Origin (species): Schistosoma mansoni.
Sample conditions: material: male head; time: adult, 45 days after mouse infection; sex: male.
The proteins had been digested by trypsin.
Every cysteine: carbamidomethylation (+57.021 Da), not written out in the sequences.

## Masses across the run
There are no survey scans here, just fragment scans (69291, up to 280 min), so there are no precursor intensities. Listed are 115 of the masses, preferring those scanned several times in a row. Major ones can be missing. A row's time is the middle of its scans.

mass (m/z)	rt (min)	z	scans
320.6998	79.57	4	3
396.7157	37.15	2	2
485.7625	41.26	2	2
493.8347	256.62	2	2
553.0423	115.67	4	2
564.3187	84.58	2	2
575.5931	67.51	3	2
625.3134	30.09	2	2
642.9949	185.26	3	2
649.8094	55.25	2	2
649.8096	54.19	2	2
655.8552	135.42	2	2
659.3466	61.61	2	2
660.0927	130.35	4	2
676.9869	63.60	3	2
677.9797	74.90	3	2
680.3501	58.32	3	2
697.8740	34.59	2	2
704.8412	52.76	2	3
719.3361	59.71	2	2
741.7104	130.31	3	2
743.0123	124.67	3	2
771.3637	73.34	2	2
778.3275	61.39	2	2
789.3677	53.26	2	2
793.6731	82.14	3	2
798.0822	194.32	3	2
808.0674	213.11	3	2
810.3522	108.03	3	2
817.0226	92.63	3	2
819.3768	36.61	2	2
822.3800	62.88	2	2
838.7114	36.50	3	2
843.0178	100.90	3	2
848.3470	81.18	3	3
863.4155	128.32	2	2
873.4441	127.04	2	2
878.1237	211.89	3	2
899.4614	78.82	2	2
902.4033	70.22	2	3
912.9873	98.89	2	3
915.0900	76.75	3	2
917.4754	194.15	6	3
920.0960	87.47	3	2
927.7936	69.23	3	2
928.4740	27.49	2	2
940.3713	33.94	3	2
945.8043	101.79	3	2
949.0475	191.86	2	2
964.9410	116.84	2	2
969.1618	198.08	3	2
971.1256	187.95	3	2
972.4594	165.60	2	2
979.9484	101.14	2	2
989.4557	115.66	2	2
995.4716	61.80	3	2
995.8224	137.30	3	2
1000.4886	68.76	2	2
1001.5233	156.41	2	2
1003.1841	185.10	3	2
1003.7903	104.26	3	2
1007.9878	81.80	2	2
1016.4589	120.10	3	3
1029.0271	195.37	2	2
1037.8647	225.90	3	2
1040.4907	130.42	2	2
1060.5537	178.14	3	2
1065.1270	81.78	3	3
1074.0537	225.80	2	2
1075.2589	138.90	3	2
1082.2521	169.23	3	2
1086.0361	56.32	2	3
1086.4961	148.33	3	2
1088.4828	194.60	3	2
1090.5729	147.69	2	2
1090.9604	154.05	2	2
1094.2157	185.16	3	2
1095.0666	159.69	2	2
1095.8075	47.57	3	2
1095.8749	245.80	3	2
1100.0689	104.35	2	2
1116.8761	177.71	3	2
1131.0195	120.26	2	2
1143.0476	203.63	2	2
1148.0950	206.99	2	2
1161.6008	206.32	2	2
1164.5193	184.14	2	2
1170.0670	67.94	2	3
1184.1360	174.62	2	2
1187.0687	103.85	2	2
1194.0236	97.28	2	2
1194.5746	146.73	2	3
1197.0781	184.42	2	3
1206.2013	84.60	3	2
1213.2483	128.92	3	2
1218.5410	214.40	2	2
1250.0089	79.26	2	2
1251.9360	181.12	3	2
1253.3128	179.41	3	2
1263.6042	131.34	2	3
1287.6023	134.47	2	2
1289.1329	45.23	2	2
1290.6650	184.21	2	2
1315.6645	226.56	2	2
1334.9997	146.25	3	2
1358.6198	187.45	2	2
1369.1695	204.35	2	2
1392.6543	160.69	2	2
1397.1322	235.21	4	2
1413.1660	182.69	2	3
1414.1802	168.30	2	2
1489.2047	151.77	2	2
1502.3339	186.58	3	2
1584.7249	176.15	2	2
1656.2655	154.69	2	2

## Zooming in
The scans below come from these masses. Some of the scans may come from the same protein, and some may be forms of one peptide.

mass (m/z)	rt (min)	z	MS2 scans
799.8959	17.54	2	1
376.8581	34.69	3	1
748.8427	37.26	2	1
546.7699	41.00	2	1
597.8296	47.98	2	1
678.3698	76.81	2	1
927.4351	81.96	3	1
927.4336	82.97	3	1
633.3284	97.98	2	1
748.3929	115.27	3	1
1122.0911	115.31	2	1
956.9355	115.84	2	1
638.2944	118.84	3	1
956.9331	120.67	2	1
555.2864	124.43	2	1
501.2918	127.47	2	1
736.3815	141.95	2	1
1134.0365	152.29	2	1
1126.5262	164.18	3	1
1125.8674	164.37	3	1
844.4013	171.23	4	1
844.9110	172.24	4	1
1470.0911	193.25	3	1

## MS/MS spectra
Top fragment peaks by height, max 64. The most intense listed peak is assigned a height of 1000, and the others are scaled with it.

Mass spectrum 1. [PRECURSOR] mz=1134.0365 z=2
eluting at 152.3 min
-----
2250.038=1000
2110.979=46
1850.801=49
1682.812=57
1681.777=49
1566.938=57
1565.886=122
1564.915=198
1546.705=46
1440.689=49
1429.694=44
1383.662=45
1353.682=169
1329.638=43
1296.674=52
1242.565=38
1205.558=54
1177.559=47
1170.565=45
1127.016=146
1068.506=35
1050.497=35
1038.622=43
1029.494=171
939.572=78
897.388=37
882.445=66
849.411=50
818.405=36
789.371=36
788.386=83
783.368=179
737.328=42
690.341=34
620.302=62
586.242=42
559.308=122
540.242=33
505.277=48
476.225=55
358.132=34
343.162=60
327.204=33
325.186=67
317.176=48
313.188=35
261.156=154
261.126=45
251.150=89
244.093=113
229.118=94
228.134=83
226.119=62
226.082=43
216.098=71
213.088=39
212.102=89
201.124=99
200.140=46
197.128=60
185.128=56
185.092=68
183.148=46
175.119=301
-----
Fragment annotation:
261.156  y2+ +NK
505.277  y4+ +MI
620.302  y5+ +D
783.368  y6+ +Y
882.445  y7+ +V
1029.494  y8+ +F
1353.682  y11+ +PNI
229.118  b2+ +ID
343.162  b3+ +N
586.242  b5+ +EN
1068.506  y19-H2O++
201.124  a2+
325.186  internal PNI
358.132  internal NEN
540.242  internal PSGSPN
Rank 1: IDNENPSGSPNIFVYDMINK
Probability correct: 99%
Not ruled out: none
Source protein: Eukaryotic translation initiation factor 2A (A0A5K4EYW3)

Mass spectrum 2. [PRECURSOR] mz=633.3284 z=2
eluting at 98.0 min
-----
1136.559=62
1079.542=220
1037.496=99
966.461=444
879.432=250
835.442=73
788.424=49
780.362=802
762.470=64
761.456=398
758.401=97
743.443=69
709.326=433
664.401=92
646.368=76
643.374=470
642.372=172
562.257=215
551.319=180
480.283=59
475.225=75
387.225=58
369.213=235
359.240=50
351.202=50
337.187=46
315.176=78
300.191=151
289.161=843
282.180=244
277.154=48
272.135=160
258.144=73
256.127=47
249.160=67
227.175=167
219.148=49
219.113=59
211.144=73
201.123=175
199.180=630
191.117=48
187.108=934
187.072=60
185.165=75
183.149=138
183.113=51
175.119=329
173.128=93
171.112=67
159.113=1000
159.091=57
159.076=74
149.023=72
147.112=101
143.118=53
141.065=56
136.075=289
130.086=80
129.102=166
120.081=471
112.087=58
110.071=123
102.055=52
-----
Fragment annotation:
175.119  y1+ +R
289.161  y2+ +N
475.225  y4+ +AD
562.257  y5+ +S
709.326  y6+ +F
780.362  y7+ +A
879.432  y8+ +V
966.461  y9+ +S
1079.542  y10+ +L
187.108  b2+ +SV
300.191  b3+ +L
387.225  b4+ +S
272.135  y2-NH3+
282.180  b3-H2O+
369.213  b4-H2O+
159.113  a2+
141.065  internal SA-H2O
143.118  internal VA-CO
159.076  internal SA
171.112  internal VA
173.128  internal LS-CO
183.113  internal LS-H2O
187.072  internal AD
191.117  internal AF-CO
201.123  internal LS
219.113  internal AF
258.144  internal SVA
112.087  imm. R-NH3
120.081  imm. F
Rank 1: SVLSVAFSADNR
Probability correct: 99%
Not ruled out: none
Source protein: Small ribosomal subunit protein RACK1 (Q8T6T3)

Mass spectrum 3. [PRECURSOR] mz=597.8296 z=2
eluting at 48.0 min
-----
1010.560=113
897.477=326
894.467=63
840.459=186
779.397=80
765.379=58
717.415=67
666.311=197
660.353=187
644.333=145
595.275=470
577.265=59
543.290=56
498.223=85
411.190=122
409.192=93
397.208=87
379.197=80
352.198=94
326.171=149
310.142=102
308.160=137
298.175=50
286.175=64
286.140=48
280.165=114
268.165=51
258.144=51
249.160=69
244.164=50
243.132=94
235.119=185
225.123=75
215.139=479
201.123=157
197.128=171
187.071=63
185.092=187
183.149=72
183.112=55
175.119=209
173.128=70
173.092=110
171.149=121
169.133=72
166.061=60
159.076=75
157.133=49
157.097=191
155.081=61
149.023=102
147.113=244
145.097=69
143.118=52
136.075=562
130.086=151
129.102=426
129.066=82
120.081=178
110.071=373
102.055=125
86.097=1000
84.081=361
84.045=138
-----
Fragment annotation:
175.119  y1+ +R
543.290  y5+
644.333  y6+ +T
840.459  y8+ +PV
897.477  y9+ +G
1010.560  y10+ +L
185.092  b2+ +SP
298.175  b3+ +L
352.198  y3-NH3+
280.165  b3-H2O+
157.097  a2+
268.165  internal PLG
86.097  imm. L/I
Rank 1: SPLGPVTSSPPR
Probability correct: 99%
Not ruled out: none
Source protein: Ubiquitin carboxyl-terminal hydrolase 7 (A0A3Q0KIU5)

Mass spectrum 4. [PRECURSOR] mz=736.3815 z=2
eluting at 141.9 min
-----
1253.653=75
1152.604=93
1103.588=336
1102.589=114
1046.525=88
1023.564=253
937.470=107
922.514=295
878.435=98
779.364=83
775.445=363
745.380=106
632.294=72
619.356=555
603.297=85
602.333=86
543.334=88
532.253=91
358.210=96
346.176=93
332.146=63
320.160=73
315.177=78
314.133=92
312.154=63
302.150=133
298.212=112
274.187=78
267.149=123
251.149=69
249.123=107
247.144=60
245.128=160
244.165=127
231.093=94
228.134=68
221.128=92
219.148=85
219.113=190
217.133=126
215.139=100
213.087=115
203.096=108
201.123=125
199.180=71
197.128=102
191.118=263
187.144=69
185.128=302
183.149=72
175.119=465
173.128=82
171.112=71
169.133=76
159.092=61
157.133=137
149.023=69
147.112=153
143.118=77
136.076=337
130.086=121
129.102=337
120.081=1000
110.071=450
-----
Fragment annotation:
175.119  y1+ +R
274.187  y2+ +V
619.356  y5+ +PFT
775.445  y7+ +GV
922.514  y8+ +F
1023.564  y9+ +T
1152.604  y10+ +E
1253.653  y11+ +T
219.113  b2+ +AF
320.160  b3+ +T
358.210  y3-NH3+
602.333  y5-NH3+
302.150  b3-H2O+
191.118  a2+
169.133  internal VP-CO
173.128  internal TV-CO
197.128  internal VP
201.123  internal TV
217.133  internal PF-CO
221.128  internal FT-CO
245.128  internal PF
249.123  internal FT
314.133  internal TET-H2O
332.146  internal TET
346.176  internal PFT
120.081  imm. F
Rank 1: AFTETFGVPFTVR
Probability correct: 99%
Not ruled out: none
Source protein: Ubiquitin carboxyl-terminal hydrolase 7 (A0A3Q0KIU5)

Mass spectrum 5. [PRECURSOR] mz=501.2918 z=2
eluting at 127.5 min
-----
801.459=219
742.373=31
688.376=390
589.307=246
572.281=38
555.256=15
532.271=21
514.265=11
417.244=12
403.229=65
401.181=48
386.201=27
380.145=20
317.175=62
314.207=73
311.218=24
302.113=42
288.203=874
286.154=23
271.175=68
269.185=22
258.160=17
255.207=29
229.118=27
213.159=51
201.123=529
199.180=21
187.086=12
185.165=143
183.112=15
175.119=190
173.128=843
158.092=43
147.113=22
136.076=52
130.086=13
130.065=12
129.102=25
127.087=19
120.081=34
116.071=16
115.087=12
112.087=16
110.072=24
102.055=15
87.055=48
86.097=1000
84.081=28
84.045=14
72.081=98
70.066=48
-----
Fragment annotation:
175.119  y1+ +R
288.203  y2+ +L
403.229  y3+ +D
589.307  y4+ +W
688.376  y5+ +V
801.459  y6+ +I
201.123  b2+ +SL
314.207  b3+ +I
158.092  y1-NH3+
271.175  y2-NH3+
386.201  y3-NH3+
572.281  y4-NH3+
286.154  y4-H2O++
183.112  b2-H2O+
173.128  a2+
185.165  internal IV-CO
213.159  internal IV
229.118  internal DL
302.113  internal WD
401.181  internal VWD
514.265  internal IVWD
72.081  imm. V
86.097  imm. L/I
112.087  imm. R-NH3
Rank 1: SLIVWDLR
Probability correct: 99%
Not ruled out: none
Source protein: Small ribosomal subunit protein RACK1 (Q8T6T3)

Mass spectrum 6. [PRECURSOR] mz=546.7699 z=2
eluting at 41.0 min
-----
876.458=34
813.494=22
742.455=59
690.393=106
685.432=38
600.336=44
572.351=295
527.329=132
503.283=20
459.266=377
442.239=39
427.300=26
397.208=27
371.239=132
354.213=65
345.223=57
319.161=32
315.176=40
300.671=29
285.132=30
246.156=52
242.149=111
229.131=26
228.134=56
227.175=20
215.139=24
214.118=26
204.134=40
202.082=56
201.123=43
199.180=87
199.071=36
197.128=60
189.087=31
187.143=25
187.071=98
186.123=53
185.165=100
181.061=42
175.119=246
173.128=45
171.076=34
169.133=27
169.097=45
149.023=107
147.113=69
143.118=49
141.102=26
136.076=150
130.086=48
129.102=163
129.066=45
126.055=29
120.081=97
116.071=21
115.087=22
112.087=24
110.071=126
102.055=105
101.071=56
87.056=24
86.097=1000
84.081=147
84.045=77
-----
Fragment annotation:
175.119  y1+ +R
371.239  y3+ +PV
527.329  y5+ +GV
690.393  y6+ +Y
876.458  y8+ +GE
354.213  y3-NH3+
199.071  b2-H2O+
102.055  a1+
189.087  a2+
84.045  imm. E-H2O
112.087  imm. R-NH3
136.076  imm. Y
Rank 1: ESGEYGVPVR
Probability correct: 99%
Not ruled out: none
Source protein: Small ribosomal subunit protein RACK1 (Q8T6T3)

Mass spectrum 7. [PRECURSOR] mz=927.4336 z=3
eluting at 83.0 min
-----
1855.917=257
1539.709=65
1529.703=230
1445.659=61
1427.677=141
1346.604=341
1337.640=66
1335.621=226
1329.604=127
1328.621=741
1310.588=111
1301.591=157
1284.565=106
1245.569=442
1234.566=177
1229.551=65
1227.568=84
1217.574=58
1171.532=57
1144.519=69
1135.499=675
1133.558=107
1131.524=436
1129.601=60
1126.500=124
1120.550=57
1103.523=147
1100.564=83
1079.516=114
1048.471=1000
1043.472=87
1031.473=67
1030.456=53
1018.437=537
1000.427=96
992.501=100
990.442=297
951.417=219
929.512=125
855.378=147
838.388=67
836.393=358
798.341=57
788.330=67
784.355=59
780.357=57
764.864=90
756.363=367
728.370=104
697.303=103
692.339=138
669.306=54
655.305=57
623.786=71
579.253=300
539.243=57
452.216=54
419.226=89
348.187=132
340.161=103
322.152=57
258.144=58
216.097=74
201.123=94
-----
Fragment annotation:
348.187  y4+
419.226  y5+ +A
579.253  y6+ +C
692.339  y7+ +L
836.393  y9+ +GS
951.417  y10+ +D
1048.471  y11+ +P
1135.499  y12+ +S
1234.566  y13+ +V
1335.621  y14+ +T
340.161  b3+ +TTH
697.303  b6+ +YGH
798.341  b7+ +T
855.378  b8+ +G
1018.437  b9+ +Y
1131.524  b10+ +L
1245.569  b11+ +N
1346.604  b12+ +T
1445.659  b13+ +V
1030.456  y11-H2O+
322.152  b3-H2O+
1000.427  b9-H2O+
1227.568  b11-H2O+
1328.621  b12-H2O+
1329.604  b12-NH3+
1427.677  b13-H2O+
1529.703  b14-NH3+
764.864  b14-H2O++
669.306  a6+
990.442  a9+
1103.523  a10+
1217.574  a11+
201.123  internal TV
216.097  internal NT
258.144  internal GSL
Rank 1: TTHYGHTGYLNTVTVSPDGSLCASGGK
Probability correct: 99%
Not ruled out: none
Source protein: Small ribosomal subunit protein RACK1 (Q8T6T3)

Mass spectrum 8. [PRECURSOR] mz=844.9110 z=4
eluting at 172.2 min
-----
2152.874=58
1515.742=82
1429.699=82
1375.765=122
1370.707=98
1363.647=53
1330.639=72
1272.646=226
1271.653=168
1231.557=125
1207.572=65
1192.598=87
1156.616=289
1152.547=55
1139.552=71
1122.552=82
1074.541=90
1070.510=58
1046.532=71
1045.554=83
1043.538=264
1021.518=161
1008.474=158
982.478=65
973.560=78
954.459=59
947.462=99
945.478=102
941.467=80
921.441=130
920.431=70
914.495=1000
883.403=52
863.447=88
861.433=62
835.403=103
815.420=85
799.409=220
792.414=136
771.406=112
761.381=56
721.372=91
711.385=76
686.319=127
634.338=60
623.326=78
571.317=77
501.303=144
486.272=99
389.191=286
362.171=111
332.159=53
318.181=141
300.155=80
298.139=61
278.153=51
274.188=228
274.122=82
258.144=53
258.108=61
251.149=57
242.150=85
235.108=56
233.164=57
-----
Fragment annotation:
921.441  y8+
1008.474  y9+ +S
1192.598  y11+ +AL
1231.557  b11+
1330.639  b12+ +V
1429.699  b13+ +V
Rank 1: SLHGHNHFVSDVVMSSDGLYALSGSWDSTLR picked at isotope +2
Probability correct: 60%
Not ruled out: anything else 40%
Source protein: Small ribosomal subunit protein RACK1 (Q8T6T3), if the peptide is right

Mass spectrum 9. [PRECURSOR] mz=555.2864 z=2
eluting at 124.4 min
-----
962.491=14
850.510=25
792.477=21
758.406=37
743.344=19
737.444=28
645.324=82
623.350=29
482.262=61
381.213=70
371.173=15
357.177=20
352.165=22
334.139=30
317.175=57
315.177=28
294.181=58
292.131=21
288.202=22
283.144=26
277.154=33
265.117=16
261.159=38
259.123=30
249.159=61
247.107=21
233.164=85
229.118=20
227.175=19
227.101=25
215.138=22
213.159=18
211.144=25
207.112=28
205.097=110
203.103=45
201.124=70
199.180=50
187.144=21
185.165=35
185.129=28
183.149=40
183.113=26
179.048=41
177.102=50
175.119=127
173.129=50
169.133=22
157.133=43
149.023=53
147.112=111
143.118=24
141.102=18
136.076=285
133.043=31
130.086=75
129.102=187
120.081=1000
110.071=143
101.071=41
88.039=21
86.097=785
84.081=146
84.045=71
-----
Fragment annotation:
147.112  y1+ +K
294.181  y2+ +F
381.213  y3+ +S
482.262  y4+ +T
645.324  y5+ +Y
758.406  y6+ +I
962.491  y8+ +GF
205.097  b2+ +FG
352.165  b3+ +F
129.102  y1-H2O+
130.086  y1-NH3+
277.154  y2-NH3+
177.102  a2+
233.164  internal FI-CO
247.107  internal YT-H2O
261.159  internal FI
265.117  internal YT
84.081  imm. K-NH3
86.097  imm. L/I
120.081  imm. F
136.076  imm. Y
Rank 1: FGFIYTSFK
Probability correct: 99%
Not ruled out: none
Source protein: Eukaryotic translation initiation factor 2A (A0A5K4EYW3)

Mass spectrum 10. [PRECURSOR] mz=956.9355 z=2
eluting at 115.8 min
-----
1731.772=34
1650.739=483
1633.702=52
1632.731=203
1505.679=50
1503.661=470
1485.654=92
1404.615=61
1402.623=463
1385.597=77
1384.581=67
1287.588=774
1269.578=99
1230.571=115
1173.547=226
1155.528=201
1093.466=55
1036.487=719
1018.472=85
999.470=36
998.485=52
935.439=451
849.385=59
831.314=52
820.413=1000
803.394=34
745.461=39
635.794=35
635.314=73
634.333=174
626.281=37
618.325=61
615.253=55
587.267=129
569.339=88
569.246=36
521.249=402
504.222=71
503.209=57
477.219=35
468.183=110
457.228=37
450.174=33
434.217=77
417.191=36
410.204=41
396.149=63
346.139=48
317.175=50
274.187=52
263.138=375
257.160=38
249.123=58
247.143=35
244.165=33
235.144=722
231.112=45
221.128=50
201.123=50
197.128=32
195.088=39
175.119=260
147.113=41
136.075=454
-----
Fragment annotation:
175.119  y1+ +R
274.187  y2+ +V
434.217  y3+ +C
521.249  y4+ +S
634.333  y5+ +I
820.413  y6+ +W
935.439  y7+ +D
1036.487  y8+ +T
1173.547  y9+ +H
1230.571  y10+ +G
1287.588  y11+ +G
1402.623  y12+ +D
1503.661  y13+ +T
1650.739  y14+ +F
263.138  b2+ +YV
410.204  b3+ +F
626.281  b5+ +TD
1093.466  b10+
257.160  y2-NH3+
417.191  y3-NH3+
504.222  y4-NH3+
1018.472  y8-H2O+
1155.528  y9-H2O+
1269.578  y11-H2O+
1385.597  y12-NH3+
1485.654  y13-H2O+
1632.731  y14-H2O+
1633.702  y14-NH3+
235.144  a2+
195.088  internal GH
201.123  internal IS
221.128  internal FT-CO
231.112  internal FT-H2O
247.143  internal VF
249.123  internal FT
136.075  imm. Y
Rank 1: YVFTDGGHTDWISCVR
Probability correct: 99%
Not ruled out: none
Source protein: Small ribosomal subunit protein RACK1 (Q8T6T3)

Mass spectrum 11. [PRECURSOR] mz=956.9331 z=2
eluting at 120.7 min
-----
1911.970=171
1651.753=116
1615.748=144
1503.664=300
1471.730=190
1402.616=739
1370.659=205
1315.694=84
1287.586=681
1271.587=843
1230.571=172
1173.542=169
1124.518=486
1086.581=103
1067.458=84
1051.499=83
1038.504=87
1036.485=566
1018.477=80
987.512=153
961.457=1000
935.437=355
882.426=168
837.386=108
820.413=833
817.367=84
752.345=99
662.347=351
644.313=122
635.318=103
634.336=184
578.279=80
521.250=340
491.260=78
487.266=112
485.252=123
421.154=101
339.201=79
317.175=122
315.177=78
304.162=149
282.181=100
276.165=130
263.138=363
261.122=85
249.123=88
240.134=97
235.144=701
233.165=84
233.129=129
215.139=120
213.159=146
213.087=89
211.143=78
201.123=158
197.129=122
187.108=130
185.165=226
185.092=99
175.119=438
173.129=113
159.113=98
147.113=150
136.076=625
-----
Same precursor as scan 10, but 5 min later. Recurring here: that scan's y6+, y7+, y8+, y9+, y10+, y11+, y12+ and y13+.
Fragment annotation:
175.119  y1+ +R
521.250  y4+ +SCV
634.336  y5+ +I
820.413  y6+ +W
935.437  y7+ +D
1036.485  y8+ +T
1173.542  y9+ +H
1230.571  y10+ +G
1287.586  y11+ +G
1402.616  y12+ +D
1503.664  y13+ +T
752.345  y13++
263.138  b2+ +YV
1018.477  y8-H2O+
578.279  y9-H2O++
817.367  y14-NH3++
235.144  a2+
173.129  internal IS-CO
201.123  internal IS
249.123  internal FT
136.076  imm. Y
Rank 1: YVFTDGGHTDWISCVR
Probability correct: 99%
Not ruled out: none
Source protein: Small ribosomal subunit protein RACK1 (Q8T6T3)

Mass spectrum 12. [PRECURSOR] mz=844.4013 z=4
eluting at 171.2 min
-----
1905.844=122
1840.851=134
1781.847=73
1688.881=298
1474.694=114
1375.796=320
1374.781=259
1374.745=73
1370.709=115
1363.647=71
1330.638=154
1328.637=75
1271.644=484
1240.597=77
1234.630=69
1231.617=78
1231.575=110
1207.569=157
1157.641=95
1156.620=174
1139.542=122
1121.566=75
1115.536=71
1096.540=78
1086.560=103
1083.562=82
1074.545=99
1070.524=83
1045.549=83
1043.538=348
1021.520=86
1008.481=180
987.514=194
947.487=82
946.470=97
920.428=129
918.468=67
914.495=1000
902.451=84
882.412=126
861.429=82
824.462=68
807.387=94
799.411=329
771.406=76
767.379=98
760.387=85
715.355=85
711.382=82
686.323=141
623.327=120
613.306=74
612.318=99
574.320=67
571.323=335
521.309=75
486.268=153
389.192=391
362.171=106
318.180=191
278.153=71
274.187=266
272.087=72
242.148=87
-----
Fragment annotation:
1008.481  y9+
1121.566  y10+ +L
1096.540  y30+++
1231.575  b11+
1330.638  b12+ +V
715.355  b13++ +V
Rank 1: SLHGHNHFVSDVVMSSDGLYALSGSWDSTLR
Probability correct: 60%
Not ruled out: anything else 40%
Source protein: Small ribosomal subunit protein RACK1 (Q8T6T3), if the peptide is right

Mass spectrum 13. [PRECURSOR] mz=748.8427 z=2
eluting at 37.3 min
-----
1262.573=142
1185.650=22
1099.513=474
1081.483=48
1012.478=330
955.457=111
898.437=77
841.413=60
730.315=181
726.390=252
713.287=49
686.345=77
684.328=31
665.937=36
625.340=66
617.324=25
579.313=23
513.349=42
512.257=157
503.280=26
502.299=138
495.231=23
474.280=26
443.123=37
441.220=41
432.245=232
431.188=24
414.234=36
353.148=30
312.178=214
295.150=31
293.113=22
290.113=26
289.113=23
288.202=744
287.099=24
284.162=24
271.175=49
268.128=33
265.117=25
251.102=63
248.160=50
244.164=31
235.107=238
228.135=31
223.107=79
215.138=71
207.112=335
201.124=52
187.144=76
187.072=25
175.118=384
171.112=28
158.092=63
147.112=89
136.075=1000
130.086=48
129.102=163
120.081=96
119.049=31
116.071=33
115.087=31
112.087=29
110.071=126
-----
Fragment annotation:
175.118  y1+ +R
312.178  y2+ +H
441.220  y3+ +E
512.257  y4+ +A
625.340  y5+ +I
726.390  y6+ +T
841.413  y7+ +D
898.437  y8+ +G
955.457  y9+ +G
1012.478  y10+ +G
1099.513  y11+ +S
1262.573  y12+ +Y
235.107  b2+ +YA
158.092  y1-NH3+
295.150  y2-NH3+
495.231  y4-NH3+
207.112  a2+
187.144  internal TI-CO
215.138  internal TI
223.107  internal YS-CO
251.102  internal YS
287.099  internal GGGD
110.071  imm. H
112.087  imm. R-NH3
136.075  imm. Y
Rank 1: YAYSGGGDTIAEHR
Probability correct: 99%
Not ruled out: none
Source protein: Tryptophan--tRNA ligase, cytoplasmic (G4VC69)

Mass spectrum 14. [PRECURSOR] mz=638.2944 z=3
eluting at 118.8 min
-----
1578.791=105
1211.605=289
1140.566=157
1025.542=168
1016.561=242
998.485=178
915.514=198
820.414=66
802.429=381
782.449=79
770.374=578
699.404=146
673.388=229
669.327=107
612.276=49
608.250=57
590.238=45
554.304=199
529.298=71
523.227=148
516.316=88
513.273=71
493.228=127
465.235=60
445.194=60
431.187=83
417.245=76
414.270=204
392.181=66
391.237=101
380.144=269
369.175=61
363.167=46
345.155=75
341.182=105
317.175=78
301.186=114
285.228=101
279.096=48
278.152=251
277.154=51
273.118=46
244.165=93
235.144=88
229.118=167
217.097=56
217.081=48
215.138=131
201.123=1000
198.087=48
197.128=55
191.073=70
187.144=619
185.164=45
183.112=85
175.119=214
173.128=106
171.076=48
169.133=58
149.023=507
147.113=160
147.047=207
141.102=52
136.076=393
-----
Fragment annotation:
175.119  y1+ +R
820.414  y6+
235.144  a2+
136.076  imm. Y
Rank 1: YVFTDGGHTDWISCVR
Probability correct: 60%
Not ruled out: anything else 40%
Source protein: Small ribosomal subunit protein RACK1 (Q8T6T3), if the peptide is right

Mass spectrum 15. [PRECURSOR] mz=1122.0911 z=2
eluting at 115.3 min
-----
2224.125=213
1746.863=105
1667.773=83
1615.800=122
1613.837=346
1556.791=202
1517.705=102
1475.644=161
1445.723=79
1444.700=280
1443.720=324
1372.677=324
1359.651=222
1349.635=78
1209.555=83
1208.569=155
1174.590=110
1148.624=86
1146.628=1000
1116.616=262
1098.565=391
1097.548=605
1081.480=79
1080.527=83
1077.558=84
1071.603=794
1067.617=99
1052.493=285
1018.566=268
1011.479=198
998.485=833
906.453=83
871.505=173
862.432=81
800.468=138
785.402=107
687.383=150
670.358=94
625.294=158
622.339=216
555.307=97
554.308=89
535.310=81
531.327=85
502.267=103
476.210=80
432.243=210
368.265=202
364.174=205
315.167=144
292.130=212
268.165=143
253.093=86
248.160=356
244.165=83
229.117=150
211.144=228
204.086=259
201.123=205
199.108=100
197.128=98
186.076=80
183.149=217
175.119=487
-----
Fragment annotation:
248.160  y2+ +TK
535.310  y5+ +SSI
622.339  y6+ +S
785.402  y7+ +Y
1097.548  y10+ +PTN
1372.677  y12+ +FQ
1443.720  y13+ +A
1556.791  y14+ +I
687.383  b6+
800.468  b7+ +I
871.505  b8+ +A
1018.566  b9+ +F
1146.628  b10+ +Q
1080.527  y10-NH3+
1208.569  y11-NH3+
670.358  b6-NH3+
268.165  internal GPI
502.267  internal PIYQ
Rank 1: KGPIYQIAFQPTNYSSSITK
Probability correct: 90%
Not ruled out: none
Source protein: Eukaryotic translation initiation factor 2A (A0A5K4EYW3)

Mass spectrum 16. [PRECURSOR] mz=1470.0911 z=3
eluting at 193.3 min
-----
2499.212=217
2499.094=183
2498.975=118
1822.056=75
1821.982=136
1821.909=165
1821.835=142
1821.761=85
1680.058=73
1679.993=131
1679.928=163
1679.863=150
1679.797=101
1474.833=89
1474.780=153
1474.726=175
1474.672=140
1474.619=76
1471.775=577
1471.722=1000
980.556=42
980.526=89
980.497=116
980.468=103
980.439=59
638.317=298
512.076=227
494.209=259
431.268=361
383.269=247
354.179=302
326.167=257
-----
Fragment annotation: no assignments
Rank 1: none found

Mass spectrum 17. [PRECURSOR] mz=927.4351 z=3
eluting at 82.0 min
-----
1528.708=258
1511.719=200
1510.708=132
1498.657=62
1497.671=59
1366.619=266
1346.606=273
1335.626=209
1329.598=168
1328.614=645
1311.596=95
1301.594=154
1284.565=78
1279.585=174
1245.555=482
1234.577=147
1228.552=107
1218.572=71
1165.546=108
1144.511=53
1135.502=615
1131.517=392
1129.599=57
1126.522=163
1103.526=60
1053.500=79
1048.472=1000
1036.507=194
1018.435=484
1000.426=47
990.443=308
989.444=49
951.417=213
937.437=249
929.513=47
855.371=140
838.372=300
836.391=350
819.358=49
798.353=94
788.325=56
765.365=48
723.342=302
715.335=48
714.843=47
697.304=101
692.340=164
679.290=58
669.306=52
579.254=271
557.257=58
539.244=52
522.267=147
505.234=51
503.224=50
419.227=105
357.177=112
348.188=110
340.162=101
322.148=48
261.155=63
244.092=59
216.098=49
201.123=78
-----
Same precursor as scan 7. The peaks in common include that scan's y6+, y7+, y9+, y10+, y11+, y12+, y13+ and y14+.
Fragment annotation:
261.155  y3+ +GGK
348.188  y4+ +S
419.227  y5+ +A
579.254  y6+ +C
692.340  y7+ +L
836.391  y9+ +GS
951.417  y10+ +D
1048.472  y11+ +P
1135.502  y12+ +S
1234.577  y13+ +V
1335.626  y14+ +T
340.162  b3+ +TTH
503.224  b4+ +Y
697.304  b6+ +GH
798.353  b7+ +T
855.371  b8+ +G
1018.435  b9+ +Y
1131.517  b10+ +L
1245.555  b11+ +N
1346.606  b12+ +T
723.342  b13++ +V
819.358  y9-NH3+
322.148  b3-H2O+
679.290  b6-H2O+
1000.426  b9-H2O+
557.257  b10-H2O++
1328.614  b12-H2O+
1329.598  b12-NH3+
1528.708  b14-H2O+
669.306  a6+
990.443  a9+
1103.526  a10+
201.123  internal TV
216.098  internal NT
Rank 1: TTHYGHTGYLNTVTVSPDGSLCASGGK
Probability correct: 99%
Not ruled out: none
Source protein: Small ribosomal subunit protein RACK1 (Q8T6T3)
Likely interfering peptide: IDQMSNEVVDSNPYSR, charge 2, m/z 927.42; its peaks: b3+ 357.177, y4+ 522.267, y7+ 838.372, y8+ 937.437, y9+ 1036.507, y10+ 1165.546, y11+ 1279.585, y12+ 1366.619

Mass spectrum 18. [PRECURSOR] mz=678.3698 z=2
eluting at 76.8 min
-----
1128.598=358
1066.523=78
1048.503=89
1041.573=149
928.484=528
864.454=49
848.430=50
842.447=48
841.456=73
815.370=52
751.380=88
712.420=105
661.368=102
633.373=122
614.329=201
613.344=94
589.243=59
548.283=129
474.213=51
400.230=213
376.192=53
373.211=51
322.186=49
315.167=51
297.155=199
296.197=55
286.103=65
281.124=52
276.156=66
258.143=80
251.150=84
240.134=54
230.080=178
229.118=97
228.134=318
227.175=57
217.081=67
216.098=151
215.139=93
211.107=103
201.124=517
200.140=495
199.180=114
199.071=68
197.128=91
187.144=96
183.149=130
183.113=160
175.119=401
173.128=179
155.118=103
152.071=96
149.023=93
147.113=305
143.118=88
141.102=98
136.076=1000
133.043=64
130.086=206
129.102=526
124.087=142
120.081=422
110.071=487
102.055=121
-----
Fragment annotation:
175.119  y1+ +R
613.344  y5+
712.420  y6+ +V
841.456  y7+ +E
928.484  y8+ +S
1041.573  y9+ +I
1128.598  y10+ +S
228.134  b2+ +NL
315.167  b3+ +S
211.107  b2-NH3+
297.155  b3-H2O+
200.140  a2+
102.055  imm. E
110.071  imm. H
Rank 1: NLSISEVSHLTR
Probability correct: 99%
Not ruled out: none
Source protein: Tryptophan--tRNA ligase, cytoplasmic (G4VC69)

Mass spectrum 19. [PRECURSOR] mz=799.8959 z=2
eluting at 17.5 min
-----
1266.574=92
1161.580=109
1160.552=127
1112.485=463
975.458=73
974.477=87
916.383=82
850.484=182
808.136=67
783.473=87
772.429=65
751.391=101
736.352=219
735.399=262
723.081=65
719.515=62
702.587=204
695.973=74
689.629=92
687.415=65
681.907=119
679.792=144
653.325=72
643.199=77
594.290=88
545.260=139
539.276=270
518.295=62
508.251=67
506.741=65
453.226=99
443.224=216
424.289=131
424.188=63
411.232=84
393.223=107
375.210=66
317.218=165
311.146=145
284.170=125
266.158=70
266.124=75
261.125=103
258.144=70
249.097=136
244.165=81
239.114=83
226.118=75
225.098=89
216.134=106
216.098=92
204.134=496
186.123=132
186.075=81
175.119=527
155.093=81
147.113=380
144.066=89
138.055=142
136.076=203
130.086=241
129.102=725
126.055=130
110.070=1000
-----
Fragment annotation:
147.113  y1+ +K
204.134  y2+ +G
317.218  y3+ +I
518.295  y5+ +SN
974.477  y9+
1160.552  y11+ +SV
129.102  y1-H2O+
130.086  y1-NH3+
186.123  y2-H2O+
508.251  b5-H2O+
110.070  imm. H
Rank 1: ISTHSVNNNNSNIGK
Probability correct: 90%
Not ruled out: none
Source protein: Eukaryotic translation initiation factor 2A (A0A5K4EYW3)

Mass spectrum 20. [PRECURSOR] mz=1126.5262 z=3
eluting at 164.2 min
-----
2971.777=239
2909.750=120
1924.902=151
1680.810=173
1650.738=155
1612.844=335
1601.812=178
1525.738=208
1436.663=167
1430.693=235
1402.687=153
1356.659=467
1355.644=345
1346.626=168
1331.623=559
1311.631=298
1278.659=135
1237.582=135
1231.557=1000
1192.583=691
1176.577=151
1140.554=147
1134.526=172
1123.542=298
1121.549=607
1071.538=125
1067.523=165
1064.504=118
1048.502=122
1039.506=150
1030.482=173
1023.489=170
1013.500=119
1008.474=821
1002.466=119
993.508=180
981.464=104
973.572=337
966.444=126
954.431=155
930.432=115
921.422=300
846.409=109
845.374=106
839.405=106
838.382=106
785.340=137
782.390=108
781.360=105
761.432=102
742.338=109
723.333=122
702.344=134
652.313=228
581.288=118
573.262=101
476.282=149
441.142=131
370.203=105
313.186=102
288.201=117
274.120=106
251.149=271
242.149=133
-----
Fragment annotation:
288.201  y2+ +LR
476.282  y4+ +ST
1008.474  y9+
1121.549  y10+ +L
1192.583  y11+ +A
1355.644  y12+ +Y
1525.738  y14+ +GL
1030.482  b9+
1331.623  b12+ +SDV
1430.693  b13+ +V
781.360  b14++ +M
954.431  b18++
846.409  y7-H2O+
1356.659  y25-NH3++
1002.466  b19-NH3++
1402.687  a13+
Rank 1: SLHGHN(deam)HFVSDVVMSSDGLYALSGSWDSTLR picked at isotope +2
Probability correct: 90%
Not ruled out: none
Source protein: Small ribosomal subunit protein RACK1 (Q8T6T3)

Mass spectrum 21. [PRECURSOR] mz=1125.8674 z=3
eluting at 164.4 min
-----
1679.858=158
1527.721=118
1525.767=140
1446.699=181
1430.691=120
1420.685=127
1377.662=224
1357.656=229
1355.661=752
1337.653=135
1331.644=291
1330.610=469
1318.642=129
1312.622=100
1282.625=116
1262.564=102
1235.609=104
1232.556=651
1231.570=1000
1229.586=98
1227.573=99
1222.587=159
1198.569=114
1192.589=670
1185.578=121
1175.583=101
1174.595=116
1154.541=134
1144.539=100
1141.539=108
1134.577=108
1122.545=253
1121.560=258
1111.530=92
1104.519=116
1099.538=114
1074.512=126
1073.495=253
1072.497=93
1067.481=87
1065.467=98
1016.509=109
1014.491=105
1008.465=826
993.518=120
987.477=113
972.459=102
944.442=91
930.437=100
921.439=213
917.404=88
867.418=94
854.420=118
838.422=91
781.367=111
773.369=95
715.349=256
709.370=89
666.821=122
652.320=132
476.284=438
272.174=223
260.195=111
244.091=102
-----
Fragment annotation:
476.284  y4+
921.439  y8+
1008.465  y9+ +S
1121.560  y10+ +L
1192.589  y11+ +A
1355.661  y12+ +Y
1525.767  y14+ +GL
930.437  b8+
1231.570  b11+ +VSD
1330.610  b12+ +V
715.349  b13++ +V
1227.573  b23++
1104.519  y10-NH3+
1174.595  y11-H2O+
1175.583  y11-NH3+
1337.653  y12-H2O+
1014.491  y19-NH3++
1312.622  b12-H2O+
Rank 1: SLHGHNHFVSDVVMSSDGLYALSGSWDSTLR picked at isotope +1
Probability correct: 90%
Not ruled out: none
Source protein: Small ribosomal subunit protein RACK1 (Q8T6T3)

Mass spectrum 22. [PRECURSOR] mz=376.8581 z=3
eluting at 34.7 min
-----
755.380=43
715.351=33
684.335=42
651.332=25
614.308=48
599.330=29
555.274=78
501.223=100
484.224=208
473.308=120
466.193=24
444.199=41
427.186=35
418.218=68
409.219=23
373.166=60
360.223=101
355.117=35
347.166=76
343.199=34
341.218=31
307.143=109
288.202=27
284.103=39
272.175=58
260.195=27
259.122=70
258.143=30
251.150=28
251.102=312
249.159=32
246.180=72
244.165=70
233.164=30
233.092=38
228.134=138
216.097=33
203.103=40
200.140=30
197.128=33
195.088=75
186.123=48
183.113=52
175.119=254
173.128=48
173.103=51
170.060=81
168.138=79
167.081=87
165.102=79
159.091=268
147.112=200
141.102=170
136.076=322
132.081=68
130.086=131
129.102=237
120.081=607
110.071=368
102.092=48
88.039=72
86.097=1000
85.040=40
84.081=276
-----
Fragment annotation:
147.112  y1+ +K
307.143  y2+ +C
444.199  y3+ +H
501.223  y4+ +G
614.308  y5+ +L
715.351  y6+ +T
129.102  y1-H2O+
130.086  y1-NH3+
272.175  a2+
355.117  internal GHC
409.219  internal TLGH
84.081  imm. K-NH3
86.097  imm. L/I
110.071  imm. H
159.091  imm. W
Rank 1: LWNTLGHCK
Probability correct: 98%
Not ruled out: none
Source protein: Small ribosomal subunit protein RACK1 (Q8T6T3)

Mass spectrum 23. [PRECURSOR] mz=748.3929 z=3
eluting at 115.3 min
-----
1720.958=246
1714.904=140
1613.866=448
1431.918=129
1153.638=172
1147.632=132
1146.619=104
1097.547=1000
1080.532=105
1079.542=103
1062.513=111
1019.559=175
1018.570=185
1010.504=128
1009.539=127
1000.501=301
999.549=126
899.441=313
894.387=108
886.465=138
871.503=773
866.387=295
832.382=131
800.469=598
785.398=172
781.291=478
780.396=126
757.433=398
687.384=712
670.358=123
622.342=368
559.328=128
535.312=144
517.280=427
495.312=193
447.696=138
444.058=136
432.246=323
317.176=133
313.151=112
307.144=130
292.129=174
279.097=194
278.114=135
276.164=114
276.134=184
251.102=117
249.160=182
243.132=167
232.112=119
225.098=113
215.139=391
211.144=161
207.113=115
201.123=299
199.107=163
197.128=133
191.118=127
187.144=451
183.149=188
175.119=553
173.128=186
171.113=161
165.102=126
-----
Same neutral mass as scan 15, in a different charge state and at about the same time. The peaks in common include scan 15's b7+, b8+, b9+, b10+, y5+, y6+, y7+ and y10+.
Fragment annotation:
535.312  y5+
622.342  y6+ +S
785.398  y7+ +Y
899.441  y8+ +N
1000.501  y9+ +T
1097.547  y10+ +P
559.328  b5+
687.384  b6+ +Q
800.469  b7+ +I
871.503  b8+ +A
1018.570  b9+ +F
1146.619  b10+ +Q
1079.542  y10-H2O+
1080.532  y10-NH3+
670.358  b6-NH3+
313.151  internal PTN
Rank 1: KGPIYQIAFQPTNYSSSITK
Probability correct: 99%
Not ruled out: none
Source protein: Eukaryotic translation initiation factor 2A (A0A5K4EYW3)

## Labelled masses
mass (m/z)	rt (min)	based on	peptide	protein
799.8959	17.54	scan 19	ISTHSVNNNNSNIGK	Eukaryotic translation initiation factor 2A (A0A5K4EYW3)
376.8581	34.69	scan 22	LWNTLGHCK	Small ribosomal subunit protein RACK1 (Q8T6T3)
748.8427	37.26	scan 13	YAYSGGGDTIAEHR	Tryptophan--tRNA ligase, cytoplasmic (G4VC69)
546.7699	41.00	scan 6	ESGEYGVPVR	Small ribosomal subunit protein RACK1 (Q8T6T3)
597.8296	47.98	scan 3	SPLGPVTSSPPR	Ubiquitin carboxyl-terminal hydrolase 7 (A0A3Q0KIU5)
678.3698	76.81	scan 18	NLSISEVSHLTR	Tryptophan--tRNA ligase, cytoplasmic (G4VC69)
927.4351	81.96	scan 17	TTHYGHTGYLNTVTVSPDGSLCASGGK	Small ribosomal subunit protein RACK1 (Q8T6T3)
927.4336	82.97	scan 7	TTHYGHTGYLNTVTVSPDGSLCASGGK	Small ribosomal subunit protein RACK1 (Q8T6T3)
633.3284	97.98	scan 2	SVLSVAFSADNR	Small ribosomal subunit protein RACK1 (Q8T6T3)
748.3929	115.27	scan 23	KGPIYQIAFQPTNYSSSITK	Eukaryotic translation initiation factor 2A (A0A5K4EYW3)
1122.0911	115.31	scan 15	KGPIYQIAFQPTNYSSSITK	Eukaryotic translation initiation factor 2A (A0A5K4EYW3)
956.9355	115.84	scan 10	YVFTDGGHTDWISCVR	Small ribosomal subunit protein RACK1 (Q8T6T3)
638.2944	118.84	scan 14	YVFTDGGHTDWISCVR (uncertain)	Small ribosomal subunit protein RACK1 (Q8T6T3), if the peptide is right
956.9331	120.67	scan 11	YVFTDGGHTDWISCVR	Small ribosomal subunit protein RACK1 (Q8T6T3)
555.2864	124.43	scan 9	FGFIYTSFK	Eukaryotic translation initiation factor 2A (A0A5K4EYW3)
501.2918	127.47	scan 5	SLIVWDLR	Small ribosomal subunit protein RACK1 (Q8T6T3)
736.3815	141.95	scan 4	AFTETFGVPFTVR	Ubiquitin carboxyl-terminal hydrolase 7 (A0A3Q0KIU5)
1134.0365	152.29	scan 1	IDNENPSGSPNIFVYDMINK	Eukaryotic translation initiation factor 2A (A0A5K4EYW3)
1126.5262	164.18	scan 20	SLHGHN(deam)HFVSDVVMSSDGLYALSGSWDSTLR picked at isotope +2	Small ribosomal subunit protein RACK1 (Q8T6T3)
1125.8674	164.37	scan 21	SLHGHNHFVSDVVMSSDGLYALSGSWDSTLR picked at isotope +1	Small ribosomal subunit protein RACK1 (Q8T6T3)
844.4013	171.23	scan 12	SLHGHNHFVSDVVMSSDGLYALSGSWDSTLR (uncertain)	Small ribosomal subunit protein RACK1 (Q8T6T3), if the peptide is right
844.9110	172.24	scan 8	SLHGHNHFVSDVVMSSDGLYALSGSWDSTLR picked at isotope +2 (uncertain)	Small ribosomal subunit protein RACK1 (Q8T6T3), if the peptide is right
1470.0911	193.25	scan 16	unlabelled	-

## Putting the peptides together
- Scans 1, 9, 15, 19 and 23: 4 peptides of Eukaryotic translation initiation factor 2A (A0A5K4EYW3). These scans cover residues 83-111, 265-284 and 493-507 of its 616 residues.
- Scans 2, 5, 6, 7, 10, 11, 17, 20, 21 and 22: 7 peptides of Small ribosomal subunit protein RACK1 (Q8T6T3). These scans cover residues 39-46, 48-88, 107-118, 131-155 and 186-212 of its 315 residues. Scans 8, 12 and 14 may belong here too.
- Scans 3 and 4: 2 peptides of Ubiquitin carboxyl-terminal hydrolase 7 (A0A3Q0KIU5). These scans cover residues 1165-1176 and 1311-1323 of its 1412 residues.
- Scans 13 and 18: 2 peptides of Tryptophan--tRNA ligase, cytoplasmic (G4VC69). These scans cover residues 142-153 and 315-328 of its 411 residues.